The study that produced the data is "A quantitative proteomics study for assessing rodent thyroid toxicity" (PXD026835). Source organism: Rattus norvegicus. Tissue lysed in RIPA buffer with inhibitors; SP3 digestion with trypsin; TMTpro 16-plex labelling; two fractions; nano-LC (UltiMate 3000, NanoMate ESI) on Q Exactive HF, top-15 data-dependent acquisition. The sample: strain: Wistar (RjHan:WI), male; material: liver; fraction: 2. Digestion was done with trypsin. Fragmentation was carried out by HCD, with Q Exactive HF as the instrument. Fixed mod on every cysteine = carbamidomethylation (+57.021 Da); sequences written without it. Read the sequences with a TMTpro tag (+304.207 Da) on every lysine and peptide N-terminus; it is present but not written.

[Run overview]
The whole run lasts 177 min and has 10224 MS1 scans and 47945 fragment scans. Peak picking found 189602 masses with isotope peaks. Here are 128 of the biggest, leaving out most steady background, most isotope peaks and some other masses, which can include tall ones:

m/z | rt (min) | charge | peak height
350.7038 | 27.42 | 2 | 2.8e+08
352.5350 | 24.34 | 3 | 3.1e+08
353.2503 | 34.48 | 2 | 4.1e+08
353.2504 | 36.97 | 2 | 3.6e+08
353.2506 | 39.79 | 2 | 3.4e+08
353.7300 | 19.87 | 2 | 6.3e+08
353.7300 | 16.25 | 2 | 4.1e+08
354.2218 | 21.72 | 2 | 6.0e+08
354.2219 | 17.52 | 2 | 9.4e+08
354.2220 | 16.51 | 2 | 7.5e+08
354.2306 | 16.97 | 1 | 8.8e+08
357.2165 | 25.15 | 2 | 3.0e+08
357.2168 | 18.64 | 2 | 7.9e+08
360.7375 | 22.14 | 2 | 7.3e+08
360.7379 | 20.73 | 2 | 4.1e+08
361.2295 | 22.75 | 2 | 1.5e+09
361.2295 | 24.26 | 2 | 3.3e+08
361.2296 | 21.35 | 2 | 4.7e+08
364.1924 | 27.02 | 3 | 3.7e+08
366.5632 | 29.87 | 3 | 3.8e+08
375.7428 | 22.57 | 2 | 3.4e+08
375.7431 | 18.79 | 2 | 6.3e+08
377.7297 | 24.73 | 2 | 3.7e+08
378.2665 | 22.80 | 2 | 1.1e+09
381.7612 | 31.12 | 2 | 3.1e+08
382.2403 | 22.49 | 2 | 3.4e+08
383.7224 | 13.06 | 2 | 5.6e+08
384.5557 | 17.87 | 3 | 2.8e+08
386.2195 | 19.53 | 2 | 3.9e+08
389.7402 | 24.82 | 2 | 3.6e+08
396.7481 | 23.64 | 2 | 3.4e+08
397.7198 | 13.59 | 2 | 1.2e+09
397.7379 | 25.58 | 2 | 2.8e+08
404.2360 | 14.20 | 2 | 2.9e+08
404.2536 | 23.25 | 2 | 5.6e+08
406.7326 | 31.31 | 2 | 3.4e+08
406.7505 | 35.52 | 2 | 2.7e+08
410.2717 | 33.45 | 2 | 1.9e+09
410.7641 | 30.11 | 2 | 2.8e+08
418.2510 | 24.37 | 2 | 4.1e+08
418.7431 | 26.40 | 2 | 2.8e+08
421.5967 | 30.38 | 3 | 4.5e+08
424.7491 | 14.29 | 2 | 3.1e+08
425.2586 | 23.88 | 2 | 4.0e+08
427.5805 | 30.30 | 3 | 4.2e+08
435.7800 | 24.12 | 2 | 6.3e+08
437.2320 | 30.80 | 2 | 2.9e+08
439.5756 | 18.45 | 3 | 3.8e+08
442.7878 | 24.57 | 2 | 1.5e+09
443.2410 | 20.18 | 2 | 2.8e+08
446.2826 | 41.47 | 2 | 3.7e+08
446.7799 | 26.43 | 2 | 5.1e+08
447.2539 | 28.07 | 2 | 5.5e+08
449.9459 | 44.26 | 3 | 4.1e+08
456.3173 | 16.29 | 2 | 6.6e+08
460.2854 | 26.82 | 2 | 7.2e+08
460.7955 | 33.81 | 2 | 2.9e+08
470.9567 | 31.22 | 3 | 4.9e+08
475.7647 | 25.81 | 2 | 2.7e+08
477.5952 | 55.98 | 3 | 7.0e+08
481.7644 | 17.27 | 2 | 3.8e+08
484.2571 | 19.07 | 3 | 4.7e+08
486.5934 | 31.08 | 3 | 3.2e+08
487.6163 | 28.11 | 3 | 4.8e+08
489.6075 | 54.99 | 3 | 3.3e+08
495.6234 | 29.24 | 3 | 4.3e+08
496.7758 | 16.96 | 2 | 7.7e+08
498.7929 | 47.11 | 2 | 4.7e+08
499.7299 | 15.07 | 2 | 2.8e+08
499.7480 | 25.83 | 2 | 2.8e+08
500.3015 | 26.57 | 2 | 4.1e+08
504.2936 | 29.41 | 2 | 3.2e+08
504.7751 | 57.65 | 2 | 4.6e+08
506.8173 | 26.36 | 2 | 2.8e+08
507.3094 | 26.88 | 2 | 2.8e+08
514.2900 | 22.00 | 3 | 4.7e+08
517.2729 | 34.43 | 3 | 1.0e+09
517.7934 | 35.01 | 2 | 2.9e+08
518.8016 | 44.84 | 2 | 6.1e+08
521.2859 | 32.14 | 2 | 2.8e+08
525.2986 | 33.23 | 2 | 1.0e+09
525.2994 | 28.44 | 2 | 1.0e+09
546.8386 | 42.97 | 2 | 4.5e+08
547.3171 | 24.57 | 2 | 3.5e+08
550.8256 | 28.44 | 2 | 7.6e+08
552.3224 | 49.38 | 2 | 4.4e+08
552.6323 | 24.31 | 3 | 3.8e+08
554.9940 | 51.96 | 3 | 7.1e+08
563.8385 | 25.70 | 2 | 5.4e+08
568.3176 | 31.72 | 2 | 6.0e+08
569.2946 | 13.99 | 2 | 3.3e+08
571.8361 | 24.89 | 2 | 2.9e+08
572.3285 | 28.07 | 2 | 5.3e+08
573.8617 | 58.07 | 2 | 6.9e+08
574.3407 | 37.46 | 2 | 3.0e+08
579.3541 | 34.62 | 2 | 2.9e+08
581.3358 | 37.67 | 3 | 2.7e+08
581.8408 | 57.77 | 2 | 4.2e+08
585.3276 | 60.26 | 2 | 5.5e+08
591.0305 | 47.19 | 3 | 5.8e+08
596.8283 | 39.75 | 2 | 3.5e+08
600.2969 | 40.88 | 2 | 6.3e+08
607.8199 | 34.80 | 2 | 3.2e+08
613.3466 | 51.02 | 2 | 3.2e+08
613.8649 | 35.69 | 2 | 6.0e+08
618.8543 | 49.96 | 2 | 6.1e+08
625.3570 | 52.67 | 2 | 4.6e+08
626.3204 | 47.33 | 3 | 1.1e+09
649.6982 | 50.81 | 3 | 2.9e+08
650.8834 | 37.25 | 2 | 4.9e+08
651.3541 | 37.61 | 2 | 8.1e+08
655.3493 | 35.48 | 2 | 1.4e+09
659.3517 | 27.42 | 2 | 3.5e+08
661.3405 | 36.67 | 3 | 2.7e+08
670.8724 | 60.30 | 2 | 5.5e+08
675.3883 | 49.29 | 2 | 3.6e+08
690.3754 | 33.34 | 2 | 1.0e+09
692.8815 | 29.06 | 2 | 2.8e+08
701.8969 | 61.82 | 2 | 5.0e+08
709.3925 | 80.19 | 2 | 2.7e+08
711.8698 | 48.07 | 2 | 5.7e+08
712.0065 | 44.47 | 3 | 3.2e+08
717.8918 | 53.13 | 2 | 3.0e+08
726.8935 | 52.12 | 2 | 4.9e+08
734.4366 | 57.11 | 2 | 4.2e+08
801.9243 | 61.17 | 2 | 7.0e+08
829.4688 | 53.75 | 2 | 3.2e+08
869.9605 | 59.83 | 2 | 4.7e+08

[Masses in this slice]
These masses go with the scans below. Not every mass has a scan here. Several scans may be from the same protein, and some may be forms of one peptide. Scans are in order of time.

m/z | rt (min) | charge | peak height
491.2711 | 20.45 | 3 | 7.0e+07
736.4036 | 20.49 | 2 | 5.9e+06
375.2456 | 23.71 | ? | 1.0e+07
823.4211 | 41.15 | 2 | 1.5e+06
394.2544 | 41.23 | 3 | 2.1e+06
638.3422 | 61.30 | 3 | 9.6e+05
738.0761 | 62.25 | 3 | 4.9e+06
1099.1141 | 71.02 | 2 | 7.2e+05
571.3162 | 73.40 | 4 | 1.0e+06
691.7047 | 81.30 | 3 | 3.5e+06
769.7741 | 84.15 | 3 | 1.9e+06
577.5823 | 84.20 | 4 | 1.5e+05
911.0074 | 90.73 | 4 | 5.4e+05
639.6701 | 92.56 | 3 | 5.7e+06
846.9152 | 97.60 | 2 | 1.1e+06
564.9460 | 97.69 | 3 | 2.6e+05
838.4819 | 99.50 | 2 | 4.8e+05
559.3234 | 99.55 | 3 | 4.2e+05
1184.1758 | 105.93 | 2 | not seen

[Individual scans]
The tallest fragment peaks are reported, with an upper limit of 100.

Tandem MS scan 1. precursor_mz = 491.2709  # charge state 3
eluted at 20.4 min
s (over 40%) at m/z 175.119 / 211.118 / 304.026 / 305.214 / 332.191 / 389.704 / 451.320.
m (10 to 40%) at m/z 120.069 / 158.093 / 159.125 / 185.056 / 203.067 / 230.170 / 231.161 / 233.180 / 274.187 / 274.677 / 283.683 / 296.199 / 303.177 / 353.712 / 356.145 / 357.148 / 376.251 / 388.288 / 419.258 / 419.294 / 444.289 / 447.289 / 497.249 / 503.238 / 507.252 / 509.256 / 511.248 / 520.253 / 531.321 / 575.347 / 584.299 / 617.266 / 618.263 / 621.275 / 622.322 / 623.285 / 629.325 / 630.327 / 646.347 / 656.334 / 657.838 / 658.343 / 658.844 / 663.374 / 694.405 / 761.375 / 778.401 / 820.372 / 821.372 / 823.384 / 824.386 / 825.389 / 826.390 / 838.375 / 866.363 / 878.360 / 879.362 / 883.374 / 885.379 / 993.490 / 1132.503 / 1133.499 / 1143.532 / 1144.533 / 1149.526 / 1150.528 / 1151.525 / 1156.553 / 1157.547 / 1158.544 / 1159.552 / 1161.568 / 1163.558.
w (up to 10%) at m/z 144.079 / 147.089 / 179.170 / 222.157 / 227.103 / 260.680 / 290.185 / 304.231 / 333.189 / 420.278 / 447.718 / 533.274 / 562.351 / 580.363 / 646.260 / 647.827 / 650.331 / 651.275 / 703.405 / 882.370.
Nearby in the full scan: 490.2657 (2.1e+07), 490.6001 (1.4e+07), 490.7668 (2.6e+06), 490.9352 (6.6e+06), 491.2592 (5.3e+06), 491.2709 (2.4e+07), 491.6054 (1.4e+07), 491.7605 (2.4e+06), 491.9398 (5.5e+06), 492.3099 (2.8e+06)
Call: RSDDNEK
Posterior probability: 99%
Matched peaks: 231.161 (b(1) 2+) | 274.677 (b(2) 2+) | 305.214 (intact tag) | 332.191 (b(3) 2+) | 389.704 (b(4) 2+) | 451.320 (y(1)) | 511.248 (b(6) 2+) | 531.321 (b(2)-NH3) | 562.351 (y(2)-H2O) | 580.363 (y(2)) | 646.347 (b(3)-NH3) | 663.374 (b(3)) | 694.405 (y(3)) | 761.375 (b(4)-NH3) | 778.401 (b(4)) | 993.490 (y(6)-H2O)

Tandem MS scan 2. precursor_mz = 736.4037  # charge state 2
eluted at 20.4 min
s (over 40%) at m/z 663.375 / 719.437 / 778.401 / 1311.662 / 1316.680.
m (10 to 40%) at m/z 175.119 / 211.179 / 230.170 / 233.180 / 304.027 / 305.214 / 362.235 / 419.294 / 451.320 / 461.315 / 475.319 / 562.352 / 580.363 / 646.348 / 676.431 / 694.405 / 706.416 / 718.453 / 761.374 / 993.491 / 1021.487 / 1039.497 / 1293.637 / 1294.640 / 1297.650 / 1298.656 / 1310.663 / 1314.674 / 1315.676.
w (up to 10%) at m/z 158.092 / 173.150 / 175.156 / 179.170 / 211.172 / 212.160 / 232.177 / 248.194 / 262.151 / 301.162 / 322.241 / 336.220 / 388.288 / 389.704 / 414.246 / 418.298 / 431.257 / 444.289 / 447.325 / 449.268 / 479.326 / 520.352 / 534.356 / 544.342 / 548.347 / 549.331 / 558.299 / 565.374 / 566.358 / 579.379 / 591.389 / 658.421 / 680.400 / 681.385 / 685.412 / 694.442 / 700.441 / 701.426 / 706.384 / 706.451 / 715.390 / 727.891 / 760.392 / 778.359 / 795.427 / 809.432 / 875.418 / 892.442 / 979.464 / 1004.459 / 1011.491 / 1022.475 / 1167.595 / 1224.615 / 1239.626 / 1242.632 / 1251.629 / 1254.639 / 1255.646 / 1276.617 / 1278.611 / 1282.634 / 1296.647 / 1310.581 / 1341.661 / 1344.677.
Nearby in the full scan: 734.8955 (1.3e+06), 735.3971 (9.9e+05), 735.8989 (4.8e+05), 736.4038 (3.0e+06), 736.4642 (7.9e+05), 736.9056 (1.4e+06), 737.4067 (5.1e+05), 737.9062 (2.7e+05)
Same neutral mass as scan 1, in a different charge state and at about the same time. Shared peaks include scan 1's b(3), b(4), b(4) 2+, y(1), y(2) and y(3).
Call: RSDDNEK
Posterior probability: 99%
Matched peaks: 305.214 (intact tag) | 389.704 (b(4) 2+) | 451.320 (y(1)) | 461.315 (b(1)) | 520.352 (a(2)) | 548.347 (b(2)) | 562.352 (y(2)-H2O) | 580.363 (y(2)) | 646.348 (b(3)-NH3) | 663.375 (b(3)) | 694.405 (y(3)) | 727.891 (precursor-NH3 2+) | 760.392 (b(4)-H2O) | 761.374 (b(4)-NH3) | 778.401 (b(4)) | 809.432 (y(4)) | 875.418 (b(5)-NH3) | 892.442 (b(5)) | 993.491 (a(6)) | 1004.459 (b(6)-NH3) | 1011.491 (y(6)) | 1021.487 (b(6))

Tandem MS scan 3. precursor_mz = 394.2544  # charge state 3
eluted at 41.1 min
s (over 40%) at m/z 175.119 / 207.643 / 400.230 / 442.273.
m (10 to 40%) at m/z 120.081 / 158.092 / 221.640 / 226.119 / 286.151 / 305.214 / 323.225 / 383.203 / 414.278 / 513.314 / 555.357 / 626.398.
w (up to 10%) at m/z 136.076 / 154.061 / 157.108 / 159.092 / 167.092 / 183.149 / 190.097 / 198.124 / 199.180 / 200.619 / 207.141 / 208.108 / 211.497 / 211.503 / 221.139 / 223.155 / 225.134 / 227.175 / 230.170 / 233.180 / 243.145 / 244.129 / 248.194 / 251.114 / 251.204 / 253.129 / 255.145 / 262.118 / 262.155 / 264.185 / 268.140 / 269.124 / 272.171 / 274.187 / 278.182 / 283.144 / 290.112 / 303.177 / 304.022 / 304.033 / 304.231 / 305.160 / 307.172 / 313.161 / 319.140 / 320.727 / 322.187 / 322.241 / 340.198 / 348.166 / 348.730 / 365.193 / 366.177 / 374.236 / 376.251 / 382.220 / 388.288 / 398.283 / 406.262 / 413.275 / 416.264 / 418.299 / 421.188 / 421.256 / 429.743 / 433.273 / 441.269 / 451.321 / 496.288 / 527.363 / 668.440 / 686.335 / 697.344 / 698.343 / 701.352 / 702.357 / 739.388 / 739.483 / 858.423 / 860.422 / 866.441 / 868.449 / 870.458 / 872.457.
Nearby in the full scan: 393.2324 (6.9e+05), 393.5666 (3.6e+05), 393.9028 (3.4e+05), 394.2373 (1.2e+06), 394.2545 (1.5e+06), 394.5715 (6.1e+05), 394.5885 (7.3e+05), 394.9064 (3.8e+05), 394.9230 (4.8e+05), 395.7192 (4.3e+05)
Call: HIIIPQR
Posterior probability: 99%
Matched peaks: 157.108 (y(1)-H2O) | 158.092 (y(1)-NH3) | 175.119 (y(1)) | 198.124 (internal-PQ-CO) | 199.180 (internal-II-CO) | 200.619 (y(3) 2+) | 221.640 (b(1) 2+) | 226.119 (internal-PQ) | 227.175 (internal-II) | 278.182 (b(2) 2+) | 286.151 (y(2)-NH3) | 303.177 (y(2)) | 305.214 (intact tag) | 382.220 (y(3)-H2O) | 383.203 (y(3)-NH3) | 400.230 (y(3)) | 414.278 (a(1)) | 442.273 (b(1)) | 496.288 (y(4)-NH3) | 513.314 (y(4)) | 527.363 (a(2)) | 555.357 (b(2)) | 626.398 (y(5)) | 668.440 (b(3)) | 739.483 (y(6))

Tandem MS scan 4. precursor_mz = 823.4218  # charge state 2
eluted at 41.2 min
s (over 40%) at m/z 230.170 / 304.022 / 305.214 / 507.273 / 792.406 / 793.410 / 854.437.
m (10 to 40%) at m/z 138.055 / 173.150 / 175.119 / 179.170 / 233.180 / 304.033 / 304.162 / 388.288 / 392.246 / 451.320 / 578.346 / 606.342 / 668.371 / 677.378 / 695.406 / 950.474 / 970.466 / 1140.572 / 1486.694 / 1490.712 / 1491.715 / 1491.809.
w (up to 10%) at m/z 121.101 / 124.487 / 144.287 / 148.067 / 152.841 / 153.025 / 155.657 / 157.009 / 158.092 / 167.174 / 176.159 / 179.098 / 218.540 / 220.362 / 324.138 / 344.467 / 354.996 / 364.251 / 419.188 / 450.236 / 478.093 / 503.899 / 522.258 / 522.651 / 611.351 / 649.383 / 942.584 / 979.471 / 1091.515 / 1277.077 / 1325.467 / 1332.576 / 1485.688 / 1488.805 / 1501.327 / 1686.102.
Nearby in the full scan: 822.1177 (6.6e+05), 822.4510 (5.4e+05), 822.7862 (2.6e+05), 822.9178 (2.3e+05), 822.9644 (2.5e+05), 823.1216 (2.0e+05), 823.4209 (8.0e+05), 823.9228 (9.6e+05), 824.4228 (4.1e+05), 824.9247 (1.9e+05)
Call: SDVADGEGCK
Posterior probability: 99%
Matched peaks: 305.214 (intact tag) | 364.251 (a(1)) | 392.246 (b(1)) | 451.320 (y(1)) | 507.273 (b(2)) | 578.346 (a(3)) | 606.342 (b(3)) | 611.351 (y(2)) | 649.383 (a(4)) | 668.371 (y(3)) | 677.378 (b(4)) | 792.406 (b(5)) | 854.437 (y(5))

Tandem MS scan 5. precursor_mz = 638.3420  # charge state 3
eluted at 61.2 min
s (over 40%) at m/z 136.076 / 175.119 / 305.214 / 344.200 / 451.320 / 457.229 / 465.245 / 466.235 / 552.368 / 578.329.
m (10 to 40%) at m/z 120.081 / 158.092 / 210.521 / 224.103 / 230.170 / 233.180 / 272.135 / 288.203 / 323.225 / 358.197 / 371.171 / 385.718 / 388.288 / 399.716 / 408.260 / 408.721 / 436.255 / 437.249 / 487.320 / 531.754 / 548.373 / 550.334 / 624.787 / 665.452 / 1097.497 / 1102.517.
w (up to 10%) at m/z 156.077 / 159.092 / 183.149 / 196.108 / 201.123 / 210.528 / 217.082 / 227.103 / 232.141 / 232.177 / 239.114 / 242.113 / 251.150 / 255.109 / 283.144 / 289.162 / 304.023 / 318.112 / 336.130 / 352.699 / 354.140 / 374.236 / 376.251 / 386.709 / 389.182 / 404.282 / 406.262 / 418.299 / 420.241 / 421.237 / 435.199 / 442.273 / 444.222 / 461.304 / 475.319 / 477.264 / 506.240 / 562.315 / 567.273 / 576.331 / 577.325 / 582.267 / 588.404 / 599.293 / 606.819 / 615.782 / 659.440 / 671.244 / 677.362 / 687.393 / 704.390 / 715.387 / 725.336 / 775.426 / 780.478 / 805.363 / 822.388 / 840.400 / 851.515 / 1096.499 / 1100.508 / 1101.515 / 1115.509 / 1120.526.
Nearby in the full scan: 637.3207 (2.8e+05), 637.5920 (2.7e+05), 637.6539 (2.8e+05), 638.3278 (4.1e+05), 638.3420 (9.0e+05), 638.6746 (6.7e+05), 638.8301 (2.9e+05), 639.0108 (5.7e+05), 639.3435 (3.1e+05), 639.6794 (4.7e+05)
Call: CLHTDMADITK
Posterior probability: 99%
Matched peaks: 305.214 (intact tag) | 318.112 (internal-DMA) | 336.130 (internal-HTD-H2O) | 354.140 (internal-HTD) | 358.197 (b(3) 2+) | 399.716 (b(4)-H2O 2+) | 408.721 (b(4) 2+) | 437.249 (a(1)) | 451.320 (y(1)) | 457.229 (b(5)-H2O 2+) | 465.245 (b(1)) | 466.235 (b(5) 2+) | 531.754 (b(6) 2+) | 550.334 (a(2)) | 552.368 (y(2)) | 567.273 (b(7) 2+) | 578.329 (b(2)) | 615.782 (b(8)-H2O 2+) | 624.787 (b(8) 2+) | 665.452 (y(3)) | 687.393 (a(3)) | 715.387 (b(3)) | 780.478 (y(4)) | 851.515 (y(5))

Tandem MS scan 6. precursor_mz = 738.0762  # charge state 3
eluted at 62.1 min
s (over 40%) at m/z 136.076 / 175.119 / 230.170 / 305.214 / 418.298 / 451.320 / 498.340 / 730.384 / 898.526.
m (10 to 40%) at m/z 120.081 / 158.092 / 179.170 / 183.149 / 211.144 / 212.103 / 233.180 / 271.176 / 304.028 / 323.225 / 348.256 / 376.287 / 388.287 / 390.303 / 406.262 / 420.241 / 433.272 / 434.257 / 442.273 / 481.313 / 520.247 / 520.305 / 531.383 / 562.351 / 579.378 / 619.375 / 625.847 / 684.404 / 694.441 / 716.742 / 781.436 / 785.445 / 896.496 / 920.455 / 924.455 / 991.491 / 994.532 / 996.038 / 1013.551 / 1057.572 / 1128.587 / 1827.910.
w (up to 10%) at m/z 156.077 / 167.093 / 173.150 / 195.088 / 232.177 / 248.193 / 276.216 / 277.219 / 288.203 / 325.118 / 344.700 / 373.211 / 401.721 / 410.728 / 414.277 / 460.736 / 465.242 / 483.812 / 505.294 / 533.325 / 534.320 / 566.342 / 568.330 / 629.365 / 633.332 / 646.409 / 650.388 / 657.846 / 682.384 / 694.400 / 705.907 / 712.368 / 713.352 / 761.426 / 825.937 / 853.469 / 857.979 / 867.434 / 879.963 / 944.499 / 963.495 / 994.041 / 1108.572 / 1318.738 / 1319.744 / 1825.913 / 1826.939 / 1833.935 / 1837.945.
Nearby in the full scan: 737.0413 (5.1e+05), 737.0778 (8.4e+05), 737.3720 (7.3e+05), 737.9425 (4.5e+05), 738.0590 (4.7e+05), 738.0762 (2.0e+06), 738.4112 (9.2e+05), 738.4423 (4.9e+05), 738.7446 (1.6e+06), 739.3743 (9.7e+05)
Call: EAM[Oxidation]KDDITGEPLIR
Posterior probability: 99%
Matched peaks: 158.092 (y(1)-NH3) | 175.119 (y(1)) | 271.176 (y(2)-NH3) | 288.203 (y(2)) | 305.214 (intact tag) | 406.262 (a(1)) | 434.257 (b(1)) | 481.313 (y(4)-NH3) | 498.340 (y(4)) | 505.294 (b(2)) | 657.846 (b(6) 2+) | 684.404 (y(6)) | 716.742 (precursor-CH4SO 3+) | 785.445 (y(7)) | 898.526 (y(8)) | 1128.587 (y(10))
Another precursor seems to contribute: ILYSDQK (2+, m/z 737.94): 451.320 (y(1)) | 531.383 (b(2)) | 579.378 (y(2)) | 694.400 (y(3)) | 694.441 (b(3)) | 781.436 (y(4)) | 944.499 (y(5))

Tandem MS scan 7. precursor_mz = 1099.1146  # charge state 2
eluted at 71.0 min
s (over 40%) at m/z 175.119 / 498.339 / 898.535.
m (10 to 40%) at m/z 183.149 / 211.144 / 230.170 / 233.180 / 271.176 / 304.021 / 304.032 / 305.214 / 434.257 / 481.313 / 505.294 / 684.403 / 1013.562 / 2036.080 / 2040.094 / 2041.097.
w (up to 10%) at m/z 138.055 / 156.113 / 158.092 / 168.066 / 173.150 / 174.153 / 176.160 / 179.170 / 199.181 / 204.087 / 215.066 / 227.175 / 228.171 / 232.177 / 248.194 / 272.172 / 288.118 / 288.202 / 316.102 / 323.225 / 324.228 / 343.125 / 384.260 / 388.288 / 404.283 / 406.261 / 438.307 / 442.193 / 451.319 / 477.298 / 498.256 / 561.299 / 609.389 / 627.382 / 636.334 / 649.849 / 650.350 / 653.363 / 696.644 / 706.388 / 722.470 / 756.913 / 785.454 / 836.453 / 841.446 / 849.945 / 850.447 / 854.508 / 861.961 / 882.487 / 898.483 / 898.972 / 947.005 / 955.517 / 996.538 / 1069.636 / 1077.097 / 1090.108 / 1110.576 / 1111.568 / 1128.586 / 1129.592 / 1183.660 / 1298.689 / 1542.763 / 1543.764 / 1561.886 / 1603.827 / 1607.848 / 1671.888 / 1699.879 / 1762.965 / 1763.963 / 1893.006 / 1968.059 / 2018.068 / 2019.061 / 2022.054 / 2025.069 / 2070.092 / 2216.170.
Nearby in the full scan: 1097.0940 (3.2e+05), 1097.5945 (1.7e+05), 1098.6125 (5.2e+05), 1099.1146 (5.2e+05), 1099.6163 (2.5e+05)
Call: EAMKDDITGEPLIR isolated at M+1
Posterior probability: 99%
Matched peaks: 158.092 (y(1)-NH3) | 175.119 (y(1)) | 183.149 (internal-PL-CO) | 199.181 (internal-LI-CO) | 211.144 (internal-PL) | 227.175 (internal-LI) | 271.176 (y(2)-NH3) | 288.118 (internal-TGE) | 288.202 (y(2)) | 305.214 (intact tag) | 324.228 (internal-PLI) | 384.260 (y(3)-NH3) | 406.261 (a(1)) | 434.257 (b(1)) | 477.298 (a(2)) | 481.313 (y(4)-NH3) | 498.339 (y(4)) | 505.294 (b(2)) | 627.382 (y(5)) | 636.334 (b(3)) | 684.403 (y(6)) | 706.388 (b(7) 2+) | 756.913 (b(8) 2+) | 785.454 (y(7)) | 849.945 (b(10) 2+) | 850.447 (b(10) 2+ iso1) | 898.535 (y(8)) | 996.538 (y(9)-NH3) | 1013.562 (y(9)) | 1090.108 (precursor-NH3 2+) | 1110.576 (y(10)-H2O) | 1111.568 (y(10)-NH3) | 1128.586 (y(10)) | 1129.592 (y(10) iso1) | 1183.660 (b(5)) | 1298.689 (b(6)) | 1762.965 (y(13)) | 1763.963 (y(13) iso1)

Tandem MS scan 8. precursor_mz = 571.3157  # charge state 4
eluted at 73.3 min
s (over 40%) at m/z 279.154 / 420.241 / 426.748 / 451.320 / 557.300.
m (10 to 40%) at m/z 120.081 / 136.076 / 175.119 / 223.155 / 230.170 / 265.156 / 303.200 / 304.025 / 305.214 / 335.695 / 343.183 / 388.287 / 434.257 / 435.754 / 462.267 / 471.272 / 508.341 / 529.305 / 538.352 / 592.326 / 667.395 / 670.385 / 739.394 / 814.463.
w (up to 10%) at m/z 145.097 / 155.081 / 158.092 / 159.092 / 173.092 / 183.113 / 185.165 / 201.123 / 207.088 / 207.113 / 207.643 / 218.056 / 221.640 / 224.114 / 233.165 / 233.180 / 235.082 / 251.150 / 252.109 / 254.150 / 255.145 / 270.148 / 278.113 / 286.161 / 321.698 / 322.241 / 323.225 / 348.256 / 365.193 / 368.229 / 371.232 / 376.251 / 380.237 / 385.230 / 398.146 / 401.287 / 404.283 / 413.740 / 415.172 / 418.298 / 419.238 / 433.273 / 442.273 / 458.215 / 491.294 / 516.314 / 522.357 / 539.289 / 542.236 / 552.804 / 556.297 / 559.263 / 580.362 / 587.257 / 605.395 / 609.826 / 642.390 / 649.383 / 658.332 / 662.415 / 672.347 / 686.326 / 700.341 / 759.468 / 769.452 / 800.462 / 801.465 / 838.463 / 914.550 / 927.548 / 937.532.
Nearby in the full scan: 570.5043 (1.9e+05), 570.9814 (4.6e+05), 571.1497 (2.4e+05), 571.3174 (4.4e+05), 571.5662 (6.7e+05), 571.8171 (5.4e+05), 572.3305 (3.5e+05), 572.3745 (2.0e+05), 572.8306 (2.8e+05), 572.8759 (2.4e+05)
Call: DHLVTAYNHLFESK
Posterior probability: 99%
Matched peaks: 120.081 (imm F) | 136.076 (imm Y) | 145.097 (internal-TA-CO) | 155.081 (internal-TA-H2O) | 173.092 (internal-TA) | 183.113 (internal-VT-H2O) | 201.123 (internal-VT) | 223.155 (internal-HL-CO) | 224.114 (internal-NH-CO) | 251.150 (internal-HL) | 252.109 (internal-NH) | 270.148 (b(2)-H2O 2+) | 278.113 (internal-YN) | 279.154 (b(2) 2+) | 305.214 (intact tag) | 335.695 (b(3) 2+) | 365.193 (internal-NHL) | 385.230 (b(4) 2+) | 415.172 (internal-YNH) | 420.241 (b(1)) | 426.748 (b(5)-H2O 2+) | 435.754 (b(5) 2+) | 451.320 (y(1)) | 462.267 (b(6)-H2O 2+) | 471.272 (b(6) 2+) | 529.305 (a(2)) | 538.352 (y(2)) | 539.289 (b(11) 3+) | 552.804 (b(7) 2+) | 557.300 (b(2)) | 609.826 (b(8) 2+) | 642.390 (a(3)) | 649.383 (y(3)-H2O) | 667.395 (y(3)) | 670.385 (b(3)) | 769.452 (b(4)) | 814.463 (y(4)) | 927.548 (y(5))

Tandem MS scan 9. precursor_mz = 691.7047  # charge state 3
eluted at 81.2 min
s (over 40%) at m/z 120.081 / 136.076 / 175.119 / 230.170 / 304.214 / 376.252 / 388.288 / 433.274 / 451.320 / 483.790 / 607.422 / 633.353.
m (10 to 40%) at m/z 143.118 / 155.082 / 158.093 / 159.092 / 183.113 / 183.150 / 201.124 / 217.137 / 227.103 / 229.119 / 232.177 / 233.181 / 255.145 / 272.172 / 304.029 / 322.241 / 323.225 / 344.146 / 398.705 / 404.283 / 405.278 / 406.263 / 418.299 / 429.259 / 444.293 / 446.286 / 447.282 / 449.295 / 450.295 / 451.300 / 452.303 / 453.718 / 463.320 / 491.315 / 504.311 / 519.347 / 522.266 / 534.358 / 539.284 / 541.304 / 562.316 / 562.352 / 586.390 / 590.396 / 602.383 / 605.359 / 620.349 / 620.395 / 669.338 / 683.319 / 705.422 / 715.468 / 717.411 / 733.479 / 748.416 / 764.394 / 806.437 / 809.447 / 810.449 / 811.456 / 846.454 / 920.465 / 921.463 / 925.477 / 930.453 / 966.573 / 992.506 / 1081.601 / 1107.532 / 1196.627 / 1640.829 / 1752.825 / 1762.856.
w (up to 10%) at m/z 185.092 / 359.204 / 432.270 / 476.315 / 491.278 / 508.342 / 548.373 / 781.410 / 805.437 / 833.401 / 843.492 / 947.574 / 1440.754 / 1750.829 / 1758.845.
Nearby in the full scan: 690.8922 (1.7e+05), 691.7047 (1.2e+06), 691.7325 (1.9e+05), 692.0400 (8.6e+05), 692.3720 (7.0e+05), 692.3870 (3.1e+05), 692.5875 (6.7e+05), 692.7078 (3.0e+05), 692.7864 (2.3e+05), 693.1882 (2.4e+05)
Call: QAEMLDDLMDKR
Posterior probability: 99%
Matched peaks: 158.093 (y(1)-NH3) | 175.119 (y(1)) | 304.214 (y(2) 2+) | 344.146 (internal-LDD) | 405.278 (a(1)) | 433.274 (b(1)) | 476.315 (a(2)) | 483.790 (y(5) 2+) | 504.311 (b(2)) | 541.304 (y(6) 2+) | 590.396 (y(2)-NH3) | 605.359 (a(3)) | 607.422 (y(2)) | 633.353 (b(3)) | 705.422 (y(3)-NH3) | 764.394 (b(4)) | 966.573 (y(5)) | 992.506 (b(6)) | 1081.601 (y(6)) | 1107.532 (b(7)) | 1196.627 (y(7)) | 1440.754 (y(9)) | 1640.829 (y(11))

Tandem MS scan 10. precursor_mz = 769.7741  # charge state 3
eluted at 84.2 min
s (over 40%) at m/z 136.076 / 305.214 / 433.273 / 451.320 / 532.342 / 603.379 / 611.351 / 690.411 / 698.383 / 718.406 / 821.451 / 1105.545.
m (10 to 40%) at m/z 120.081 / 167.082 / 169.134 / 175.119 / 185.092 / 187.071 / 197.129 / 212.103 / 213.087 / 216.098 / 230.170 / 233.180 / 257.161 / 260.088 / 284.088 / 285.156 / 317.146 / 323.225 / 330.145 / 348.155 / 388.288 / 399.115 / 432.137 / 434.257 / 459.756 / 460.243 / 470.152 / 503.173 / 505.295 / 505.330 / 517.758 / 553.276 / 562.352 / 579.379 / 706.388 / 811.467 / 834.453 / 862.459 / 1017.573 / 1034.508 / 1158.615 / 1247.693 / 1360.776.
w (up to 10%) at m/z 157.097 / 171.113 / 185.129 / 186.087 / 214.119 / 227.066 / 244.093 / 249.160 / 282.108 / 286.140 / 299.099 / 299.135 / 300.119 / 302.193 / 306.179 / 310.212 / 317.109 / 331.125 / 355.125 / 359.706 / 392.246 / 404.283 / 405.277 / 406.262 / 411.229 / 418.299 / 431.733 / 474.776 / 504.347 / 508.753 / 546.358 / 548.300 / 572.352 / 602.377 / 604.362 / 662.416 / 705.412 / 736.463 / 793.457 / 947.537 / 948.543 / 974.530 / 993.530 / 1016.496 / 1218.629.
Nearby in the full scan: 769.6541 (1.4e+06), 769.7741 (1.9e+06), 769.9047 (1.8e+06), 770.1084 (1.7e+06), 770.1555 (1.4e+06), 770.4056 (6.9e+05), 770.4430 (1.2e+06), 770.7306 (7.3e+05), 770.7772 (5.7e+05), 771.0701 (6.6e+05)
Call: EAVTEILGIEPDREK
Posterior probability: 90%
Matched peaks: 305.214 (intact tag) | 406.262 (a(1)) | 434.257 (b(1)) | 451.320 (y(1)) | 474.776 (y(5) 2+) | 505.295 (b(2)) | 562.352 (y(2)-H2O) | 604.362 (b(3)) | 705.412 (b(4)) | 736.463 (y(3)) | 834.453 (b(5)) | 947.537 (b(6)) | 948.543 (y(5)) | 1247.693 (y(8)) | 1360.776 (y(9))

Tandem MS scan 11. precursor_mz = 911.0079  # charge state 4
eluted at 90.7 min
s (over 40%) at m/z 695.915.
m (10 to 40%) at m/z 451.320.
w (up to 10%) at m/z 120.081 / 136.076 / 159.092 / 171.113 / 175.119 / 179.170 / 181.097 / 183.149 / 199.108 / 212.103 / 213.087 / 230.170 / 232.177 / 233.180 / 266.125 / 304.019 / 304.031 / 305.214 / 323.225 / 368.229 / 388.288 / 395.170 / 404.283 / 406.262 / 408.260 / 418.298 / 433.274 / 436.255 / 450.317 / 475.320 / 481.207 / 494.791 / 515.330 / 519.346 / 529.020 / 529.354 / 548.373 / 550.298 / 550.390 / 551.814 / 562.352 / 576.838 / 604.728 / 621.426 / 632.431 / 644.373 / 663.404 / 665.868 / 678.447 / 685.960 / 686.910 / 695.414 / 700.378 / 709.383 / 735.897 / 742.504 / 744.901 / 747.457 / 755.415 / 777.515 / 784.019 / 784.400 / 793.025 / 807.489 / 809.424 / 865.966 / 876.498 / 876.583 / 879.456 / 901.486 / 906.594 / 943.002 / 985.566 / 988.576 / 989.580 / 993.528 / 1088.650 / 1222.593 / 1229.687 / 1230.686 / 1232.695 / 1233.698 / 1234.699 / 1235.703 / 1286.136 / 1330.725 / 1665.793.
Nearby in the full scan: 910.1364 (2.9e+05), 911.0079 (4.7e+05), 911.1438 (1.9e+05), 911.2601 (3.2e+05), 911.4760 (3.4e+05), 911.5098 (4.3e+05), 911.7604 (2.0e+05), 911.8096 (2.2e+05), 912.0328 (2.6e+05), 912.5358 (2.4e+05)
Call: RLEVADGGLDSAELATQLGVEHQAVVGAVK
Posterior probability: 90%
Matched peaks: 305.214 (intact tag) | 451.320 (y(1)) | 494.791 (b(6) 2+) | 550.390 (y(2)) | 551.814 (b(8) 2+) | 621.426 (y(3)) | 665.868 (b(10) 2+) | 678.447 (y(4)) | 700.378 (b(11)-H2O 2+) | 709.383 (b(11) 2+) | 735.897 (b(12)-H2O 2+) | 744.901 (b(12) 2+) | 777.515 (y(5)) | 809.424 (b(13) 2+) | 865.966 (b(14) 2+) | 876.583 (y(6)) | 901.486 (b(15) 2+) | 943.002 (b(16)-H2O 2+) | 988.576 (b(6)) | 989.580 (b(6) iso1) | 1330.725 (b(10))

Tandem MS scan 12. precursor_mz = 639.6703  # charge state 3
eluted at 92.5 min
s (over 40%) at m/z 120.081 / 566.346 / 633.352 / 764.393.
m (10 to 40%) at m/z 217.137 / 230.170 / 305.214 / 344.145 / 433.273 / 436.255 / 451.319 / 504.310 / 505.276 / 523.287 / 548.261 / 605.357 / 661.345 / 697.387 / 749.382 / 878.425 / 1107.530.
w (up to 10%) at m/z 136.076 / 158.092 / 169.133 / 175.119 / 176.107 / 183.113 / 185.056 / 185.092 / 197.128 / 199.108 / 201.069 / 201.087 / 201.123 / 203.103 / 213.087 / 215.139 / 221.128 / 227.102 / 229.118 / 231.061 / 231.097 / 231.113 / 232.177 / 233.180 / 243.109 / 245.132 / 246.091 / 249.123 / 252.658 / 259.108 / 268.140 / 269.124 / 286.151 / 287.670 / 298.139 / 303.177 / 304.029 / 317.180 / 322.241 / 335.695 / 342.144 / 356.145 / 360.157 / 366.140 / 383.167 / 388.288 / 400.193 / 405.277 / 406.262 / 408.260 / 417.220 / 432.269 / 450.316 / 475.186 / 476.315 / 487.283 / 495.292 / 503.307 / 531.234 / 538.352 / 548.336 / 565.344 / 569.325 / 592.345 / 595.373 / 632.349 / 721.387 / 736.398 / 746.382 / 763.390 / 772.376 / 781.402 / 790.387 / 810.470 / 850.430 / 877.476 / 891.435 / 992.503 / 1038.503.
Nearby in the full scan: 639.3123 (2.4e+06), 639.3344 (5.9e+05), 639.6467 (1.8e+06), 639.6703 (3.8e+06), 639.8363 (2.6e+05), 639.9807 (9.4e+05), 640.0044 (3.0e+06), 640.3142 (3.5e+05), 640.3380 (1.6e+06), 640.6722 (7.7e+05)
Compared with scan 9, this peptide measures about 156.10 Da lighter. Shared peaks include scan 9's b(1), b(2), b(3), b(4), b(6) and b(7). Shifted by that mass: that scan's y(2) to 451.319 (y(1) here), y(5) to 810.470 (y(4) here).
Call: QAEMLDDLMDK
Posterior probability: 99%
Matched peaks: 201.087 (internal-AE) | 201.123 (internal-LD-CO) | 217.137 (internal-ML-CO) | 229.118 (internal-LD) | 231.061 (internal-DD) | 245.132 (internal-ML) | 305.214 (intact tag) | 344.145 (internal-LDD) | 360.157 (internal-MLD) | 405.277 (a(1)) | 433.273 (b(1)) | 451.319 (y(1)) | 475.186 (internal-MLDD) | 476.315 (a(2)) | 487.283 (b(2)-NH3) | 504.310 (b(2)) | 548.336 (y(2)-H2O) | 566.346 (y(2)) | 605.357 (a(3)) | 633.352 (b(3)) | 697.387 (y(3)) | 736.398 (a(4)) | 746.382 (b(4)-H2O) | 764.393 (b(4)) | 810.470 (y(4)) | 877.476 (b(5)) | 992.503 (b(6)) | 1107.530 (b(7))
Another precursor seems to contribute: MSPEEFTEIMNQR (3+, m/z 639.31): 175.119 (y(1)) | 303.177 (y(2)) | 417.220 (y(3)) | 523.287 (b(2)) | 548.261 (y(4)) | 661.345 (y(5)) | 749.382 (b(4)) | 790.387 (y(6)) | 878.425 (b(5)) | 891.435 (y(7)) | 1038.503 (y(8))

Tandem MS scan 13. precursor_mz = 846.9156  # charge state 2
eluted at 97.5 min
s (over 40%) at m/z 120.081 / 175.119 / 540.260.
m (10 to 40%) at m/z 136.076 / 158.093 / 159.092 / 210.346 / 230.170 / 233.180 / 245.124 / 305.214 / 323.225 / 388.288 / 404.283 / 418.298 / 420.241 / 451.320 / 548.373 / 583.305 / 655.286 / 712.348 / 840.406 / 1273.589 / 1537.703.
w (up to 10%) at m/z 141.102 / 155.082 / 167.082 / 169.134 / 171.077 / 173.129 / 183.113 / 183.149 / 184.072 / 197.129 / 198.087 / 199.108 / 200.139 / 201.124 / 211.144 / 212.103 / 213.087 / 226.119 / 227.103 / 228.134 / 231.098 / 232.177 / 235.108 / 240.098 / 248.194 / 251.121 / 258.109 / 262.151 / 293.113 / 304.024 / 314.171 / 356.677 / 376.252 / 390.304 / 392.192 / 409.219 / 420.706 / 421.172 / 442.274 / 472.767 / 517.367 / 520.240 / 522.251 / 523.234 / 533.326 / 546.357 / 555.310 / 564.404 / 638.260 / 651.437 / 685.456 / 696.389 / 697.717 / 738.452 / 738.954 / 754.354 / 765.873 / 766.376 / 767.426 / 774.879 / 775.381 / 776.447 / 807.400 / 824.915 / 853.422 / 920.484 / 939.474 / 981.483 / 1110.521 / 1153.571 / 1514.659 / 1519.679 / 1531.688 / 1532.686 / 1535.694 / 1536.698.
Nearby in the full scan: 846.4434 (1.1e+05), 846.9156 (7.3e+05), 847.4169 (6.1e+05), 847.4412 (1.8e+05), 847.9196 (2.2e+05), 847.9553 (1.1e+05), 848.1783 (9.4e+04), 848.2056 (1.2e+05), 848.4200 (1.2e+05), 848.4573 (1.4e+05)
Call: DYEQVVDMFSR
Posterior probability: 99%
Matched peaks: 120.081 (imm F) | 136.076 (imm Y) | 158.093 (y(1)-NH3) | 175.119 (y(1)) | 200.139 (internal-QV-CO) | 228.134 (internal-QV) | 235.108 (internal-FS) | 240.098 (internal-EQ-H2O) | 245.124 (y(2)-NH3) | 258.109 (internal-EQ) | 262.151 (y(2)) | 293.113 (internal-YE) | 305.214 (intact tag) | 314.171 (internal-VVD) | 392.192 (y(3)-NH3) | 409.219 (y(3)) | 420.241 (b(1)) | 421.172 (internal-YEQ) | 520.240 (internal-YEQV) | 522.251 (y(4)-H2O) | 523.234 (y(4)-NH3) | 540.260 (y(4)) | 555.310 (a(2)) | 583.305 (b(2)) | 638.260 (y(5)-NH3) | 655.286 (y(5)) | 712.348 (b(3)) | 754.354 (y(6)) | 840.406 (b(4)) | 853.422 (y(7)) | 939.474 (b(5)) | 981.483 (y(8)) | 1110.521 (y(9)) | 1153.571 (b(7)) | 1273.589 (y(10))

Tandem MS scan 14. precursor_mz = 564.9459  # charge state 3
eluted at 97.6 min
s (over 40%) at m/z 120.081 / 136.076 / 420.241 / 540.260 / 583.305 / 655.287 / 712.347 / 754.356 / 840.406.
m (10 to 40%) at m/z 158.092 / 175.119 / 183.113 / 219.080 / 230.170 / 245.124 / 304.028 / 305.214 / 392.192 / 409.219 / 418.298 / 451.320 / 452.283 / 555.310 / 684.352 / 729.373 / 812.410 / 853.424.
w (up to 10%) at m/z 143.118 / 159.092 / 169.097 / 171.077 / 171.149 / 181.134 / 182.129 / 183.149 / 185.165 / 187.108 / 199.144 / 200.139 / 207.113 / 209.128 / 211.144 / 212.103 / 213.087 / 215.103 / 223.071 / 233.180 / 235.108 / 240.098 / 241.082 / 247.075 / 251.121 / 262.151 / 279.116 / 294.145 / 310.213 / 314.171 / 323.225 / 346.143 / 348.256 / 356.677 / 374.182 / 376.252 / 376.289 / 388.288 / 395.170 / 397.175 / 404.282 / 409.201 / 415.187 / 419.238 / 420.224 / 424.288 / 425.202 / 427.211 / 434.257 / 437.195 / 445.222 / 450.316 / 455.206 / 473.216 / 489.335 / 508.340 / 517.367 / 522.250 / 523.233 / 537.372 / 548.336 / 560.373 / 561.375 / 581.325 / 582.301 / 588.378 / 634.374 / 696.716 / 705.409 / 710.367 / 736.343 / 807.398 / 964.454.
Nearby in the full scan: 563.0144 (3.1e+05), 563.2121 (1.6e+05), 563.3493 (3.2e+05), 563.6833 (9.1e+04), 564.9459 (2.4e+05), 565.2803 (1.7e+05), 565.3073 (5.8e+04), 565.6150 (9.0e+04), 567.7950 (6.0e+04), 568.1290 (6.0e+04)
Same neutral mass as scan 13, in a different charge state and at about the same time. Recurring here: that scan's b(4), y(1), y(2), y(3), y(4), y(5), y(6) and y(7).
Call: DYEQVVDMFSR
Posterior probability: 99%
Matched peaks: 120.081 (imm F) | 136.076 (imm Y) | 158.092 (y(1)-NH3) | 171.149 (internal-VV-CO) | 175.119 (y(1)) | 187.108 (internal-VD-CO) | 199.144 (internal-VV) | 207.113 (internal-FS-CO) | 215.103 (internal-VD) | 219.080 (internal-DM-CO) | 235.108 (internal-FS) | 245.124 (y(2)-NH3) | 247.075 (internal-DM) | 251.121 (internal-MF-CO) | 262.151 (y(2)) | 279.116 (internal-MF) | 305.214 (intact tag) | 314.171 (internal-VVD) | 346.143 (internal-VDM) | 392.192 (y(3)-NH3) | 409.219 (y(3)) | 420.241 (b(1)) | 425.202 (y(10) 3+) | 427.211 (y(7) 2+) | 522.250 (y(4)-H2O) | 523.233 (y(4)-NH3) | 540.260 (y(4)) | 555.310 (a(2)) | 583.305 (b(2)) | 655.287 (y(5)) | 684.352 (a(3)) | 712.347 (b(3)) | 736.343 (y(6)-H2O) | 754.356 (y(6)) | 812.410 (a(4)) | 840.406 (b(4)) | 853.424 (y(7)) | 964.454 (y(8)-NH3)

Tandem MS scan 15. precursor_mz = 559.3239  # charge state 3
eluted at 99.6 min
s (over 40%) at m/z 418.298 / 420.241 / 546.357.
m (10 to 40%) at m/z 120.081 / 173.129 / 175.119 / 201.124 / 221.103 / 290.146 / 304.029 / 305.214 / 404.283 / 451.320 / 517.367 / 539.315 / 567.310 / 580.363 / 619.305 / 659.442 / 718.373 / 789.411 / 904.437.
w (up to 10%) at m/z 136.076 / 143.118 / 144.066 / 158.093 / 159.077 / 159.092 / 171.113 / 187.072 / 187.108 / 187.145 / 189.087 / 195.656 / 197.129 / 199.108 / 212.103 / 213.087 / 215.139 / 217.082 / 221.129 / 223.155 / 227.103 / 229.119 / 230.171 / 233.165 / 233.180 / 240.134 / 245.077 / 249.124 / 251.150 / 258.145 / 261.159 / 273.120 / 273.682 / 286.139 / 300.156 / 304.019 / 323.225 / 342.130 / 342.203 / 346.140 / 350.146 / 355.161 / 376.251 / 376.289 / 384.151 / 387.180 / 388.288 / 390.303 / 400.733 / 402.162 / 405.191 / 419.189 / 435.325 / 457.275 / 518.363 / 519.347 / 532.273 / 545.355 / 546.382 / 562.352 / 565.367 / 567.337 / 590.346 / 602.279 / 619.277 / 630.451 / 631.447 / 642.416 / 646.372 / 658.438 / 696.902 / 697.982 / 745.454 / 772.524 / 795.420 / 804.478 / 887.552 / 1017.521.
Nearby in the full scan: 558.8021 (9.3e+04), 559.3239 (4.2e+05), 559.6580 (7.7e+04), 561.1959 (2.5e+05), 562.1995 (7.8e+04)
Call: LQILDAVSLEDR
Posterior probability: 99%
Matched peaks: 143.118 (internal-AV-CO) | 158.093 (y(1)-NH3) | 159.077 (internal-DA-CO) | 171.113 (internal-AV) | 173.129 (internal-SL-CO) | 175.119 (y(1)) | 187.072 (internal-DA) | 187.108 (internal-VS) | 201.124 (internal-SL) | 217.082 (internal-ED-CO) | 229.119 (internal-LD) | 240.134 (internal-AVS-H2O) | 245.077 (internal-ED) | 258.145 (internal-AVS) | 273.120 (y(2)-NH3) | 286.139 (internal-DAV) | 290.146 (y(2)) | 300.156 (internal-LDA) | 305.214 (intact tag) | 342.203 (internal-ILD) | 390.303 (a(1)) | 402.162 (y(3)-NH3) | 418.298 (b(1)) | 419.189 (y(3)) | 518.363 (a(2)) | 532.273 (y(4)) | 546.357 (b(2)) | 602.279 (y(5)-NH3) | 619.305 (y(5)) | 631.447 (a(3)) | 642.416 (b(3)-NH3) | 659.442 (b(3)) | 718.373 (y(6)) | 772.524 (b(4)) | 789.411 (y(7)) | 887.552 (b(5)) | 904.437 (y(8)) | 1017.521 (y(9))

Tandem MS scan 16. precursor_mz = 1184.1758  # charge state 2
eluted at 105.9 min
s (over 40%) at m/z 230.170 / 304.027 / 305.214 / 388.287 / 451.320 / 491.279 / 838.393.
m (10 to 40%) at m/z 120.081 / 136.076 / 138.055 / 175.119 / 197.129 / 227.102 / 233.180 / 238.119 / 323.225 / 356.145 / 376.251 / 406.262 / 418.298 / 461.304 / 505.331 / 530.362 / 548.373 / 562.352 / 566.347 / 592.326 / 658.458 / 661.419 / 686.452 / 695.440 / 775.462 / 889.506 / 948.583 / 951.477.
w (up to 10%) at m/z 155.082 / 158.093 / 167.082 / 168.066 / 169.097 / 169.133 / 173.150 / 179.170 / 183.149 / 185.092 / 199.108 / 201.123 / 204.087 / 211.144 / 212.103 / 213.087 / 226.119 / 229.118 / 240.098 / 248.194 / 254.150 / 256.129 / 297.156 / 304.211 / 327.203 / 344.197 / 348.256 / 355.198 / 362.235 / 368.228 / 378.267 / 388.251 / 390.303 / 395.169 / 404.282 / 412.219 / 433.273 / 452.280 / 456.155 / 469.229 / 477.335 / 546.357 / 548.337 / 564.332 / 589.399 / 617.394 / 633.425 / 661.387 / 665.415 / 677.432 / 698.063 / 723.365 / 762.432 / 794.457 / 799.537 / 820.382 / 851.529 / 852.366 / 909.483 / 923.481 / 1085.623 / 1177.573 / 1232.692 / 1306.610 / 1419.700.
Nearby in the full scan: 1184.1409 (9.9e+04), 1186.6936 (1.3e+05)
Call: TVGVNNPVFLLDEVDK
Posterior probability: 99%
Matched peaks: 120.081 (imm F) | 305.214 (intact tag) | 344.197 (internal-PVF) | 378.267 (a(1)) | 406.262 (b(1)) | 451.320 (y(1)) | 477.335 (a(2)) | 505.331 (b(2)) | 548.337 (y(2)-H2O) | 562.352 (b(3)) | 566.347 (y(2)) | 633.425 (a(4)) | 661.419 (b(4)) | 665.415 (y(3)) | 775.462 (b(5)) | 794.457 (y(4)) | 889.506 (b(6)) | 909.483 (y(5)) | 1085.623 (b(8)) | 1232.692 (b(9))

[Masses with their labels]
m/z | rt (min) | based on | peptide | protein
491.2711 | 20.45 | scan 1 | RSDDNEK | Ak2
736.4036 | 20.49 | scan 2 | RSDDNEK | Ak2
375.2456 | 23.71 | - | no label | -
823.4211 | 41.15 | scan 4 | SDVADGEGCK | Lonp2
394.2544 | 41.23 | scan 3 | HIIIPQR | Lonp2
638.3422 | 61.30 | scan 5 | CLHTDMADITK | Nat8 (or a close relative)
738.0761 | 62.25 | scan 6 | EAM[Oxidation]KDDITGEPLIR | Ak2
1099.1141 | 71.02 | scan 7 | EAMKDDITGEPLIR isolated at M+1 | Ak2
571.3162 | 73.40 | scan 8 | DHLVTAYNHLFESK | Fkbp3
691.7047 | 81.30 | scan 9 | QAEMLDDLMDKR | Ak2
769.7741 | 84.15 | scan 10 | EAVTEILGIEPDREK | Tsn
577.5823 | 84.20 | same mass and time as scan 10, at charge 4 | EAVTEILGIEPDREK | Tsn
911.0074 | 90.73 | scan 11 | RLEVADGGLDSAELATQLGVEHQAVVGAVK | Farsa
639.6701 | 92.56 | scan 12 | QAEMLDDLMDK | Ak2
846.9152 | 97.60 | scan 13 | DYEQVVDMFSR | Nat8
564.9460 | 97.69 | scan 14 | DYEQVVDMFSR | Nat8
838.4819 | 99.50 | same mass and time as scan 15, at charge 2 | LQILDAVSLEDR | Lonp2
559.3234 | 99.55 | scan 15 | LQILDAVSLEDR | Lonp2
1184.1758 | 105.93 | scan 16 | TVGVNNPVFLLDEVDK | Lonp2

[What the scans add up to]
- Scans 1, 2, 6, 7, 9 and 12: 4 peptides of Adenylate kinase 2, mitochondrial (Ak2, P29410). These scans cover residues 107-118 and 161-181 of its 239 residues.
- Scans 3, 4, 15 and 16: 4 peptides of Lon protease homolog 2, peroxisomal (Lonp2, Q3MIB4). These scans cover residues 199-210, 431-446, 592-601 and 797-803 of its 852 residues.
- Scans 5, 13 and 14: 2 peptides of N-acetyltransferase 8 (Nat8, Q9QXT3). These scans cover residues 13-23 and 89-99 of its 222 residues. 1 of the peptides could also come from a close relative.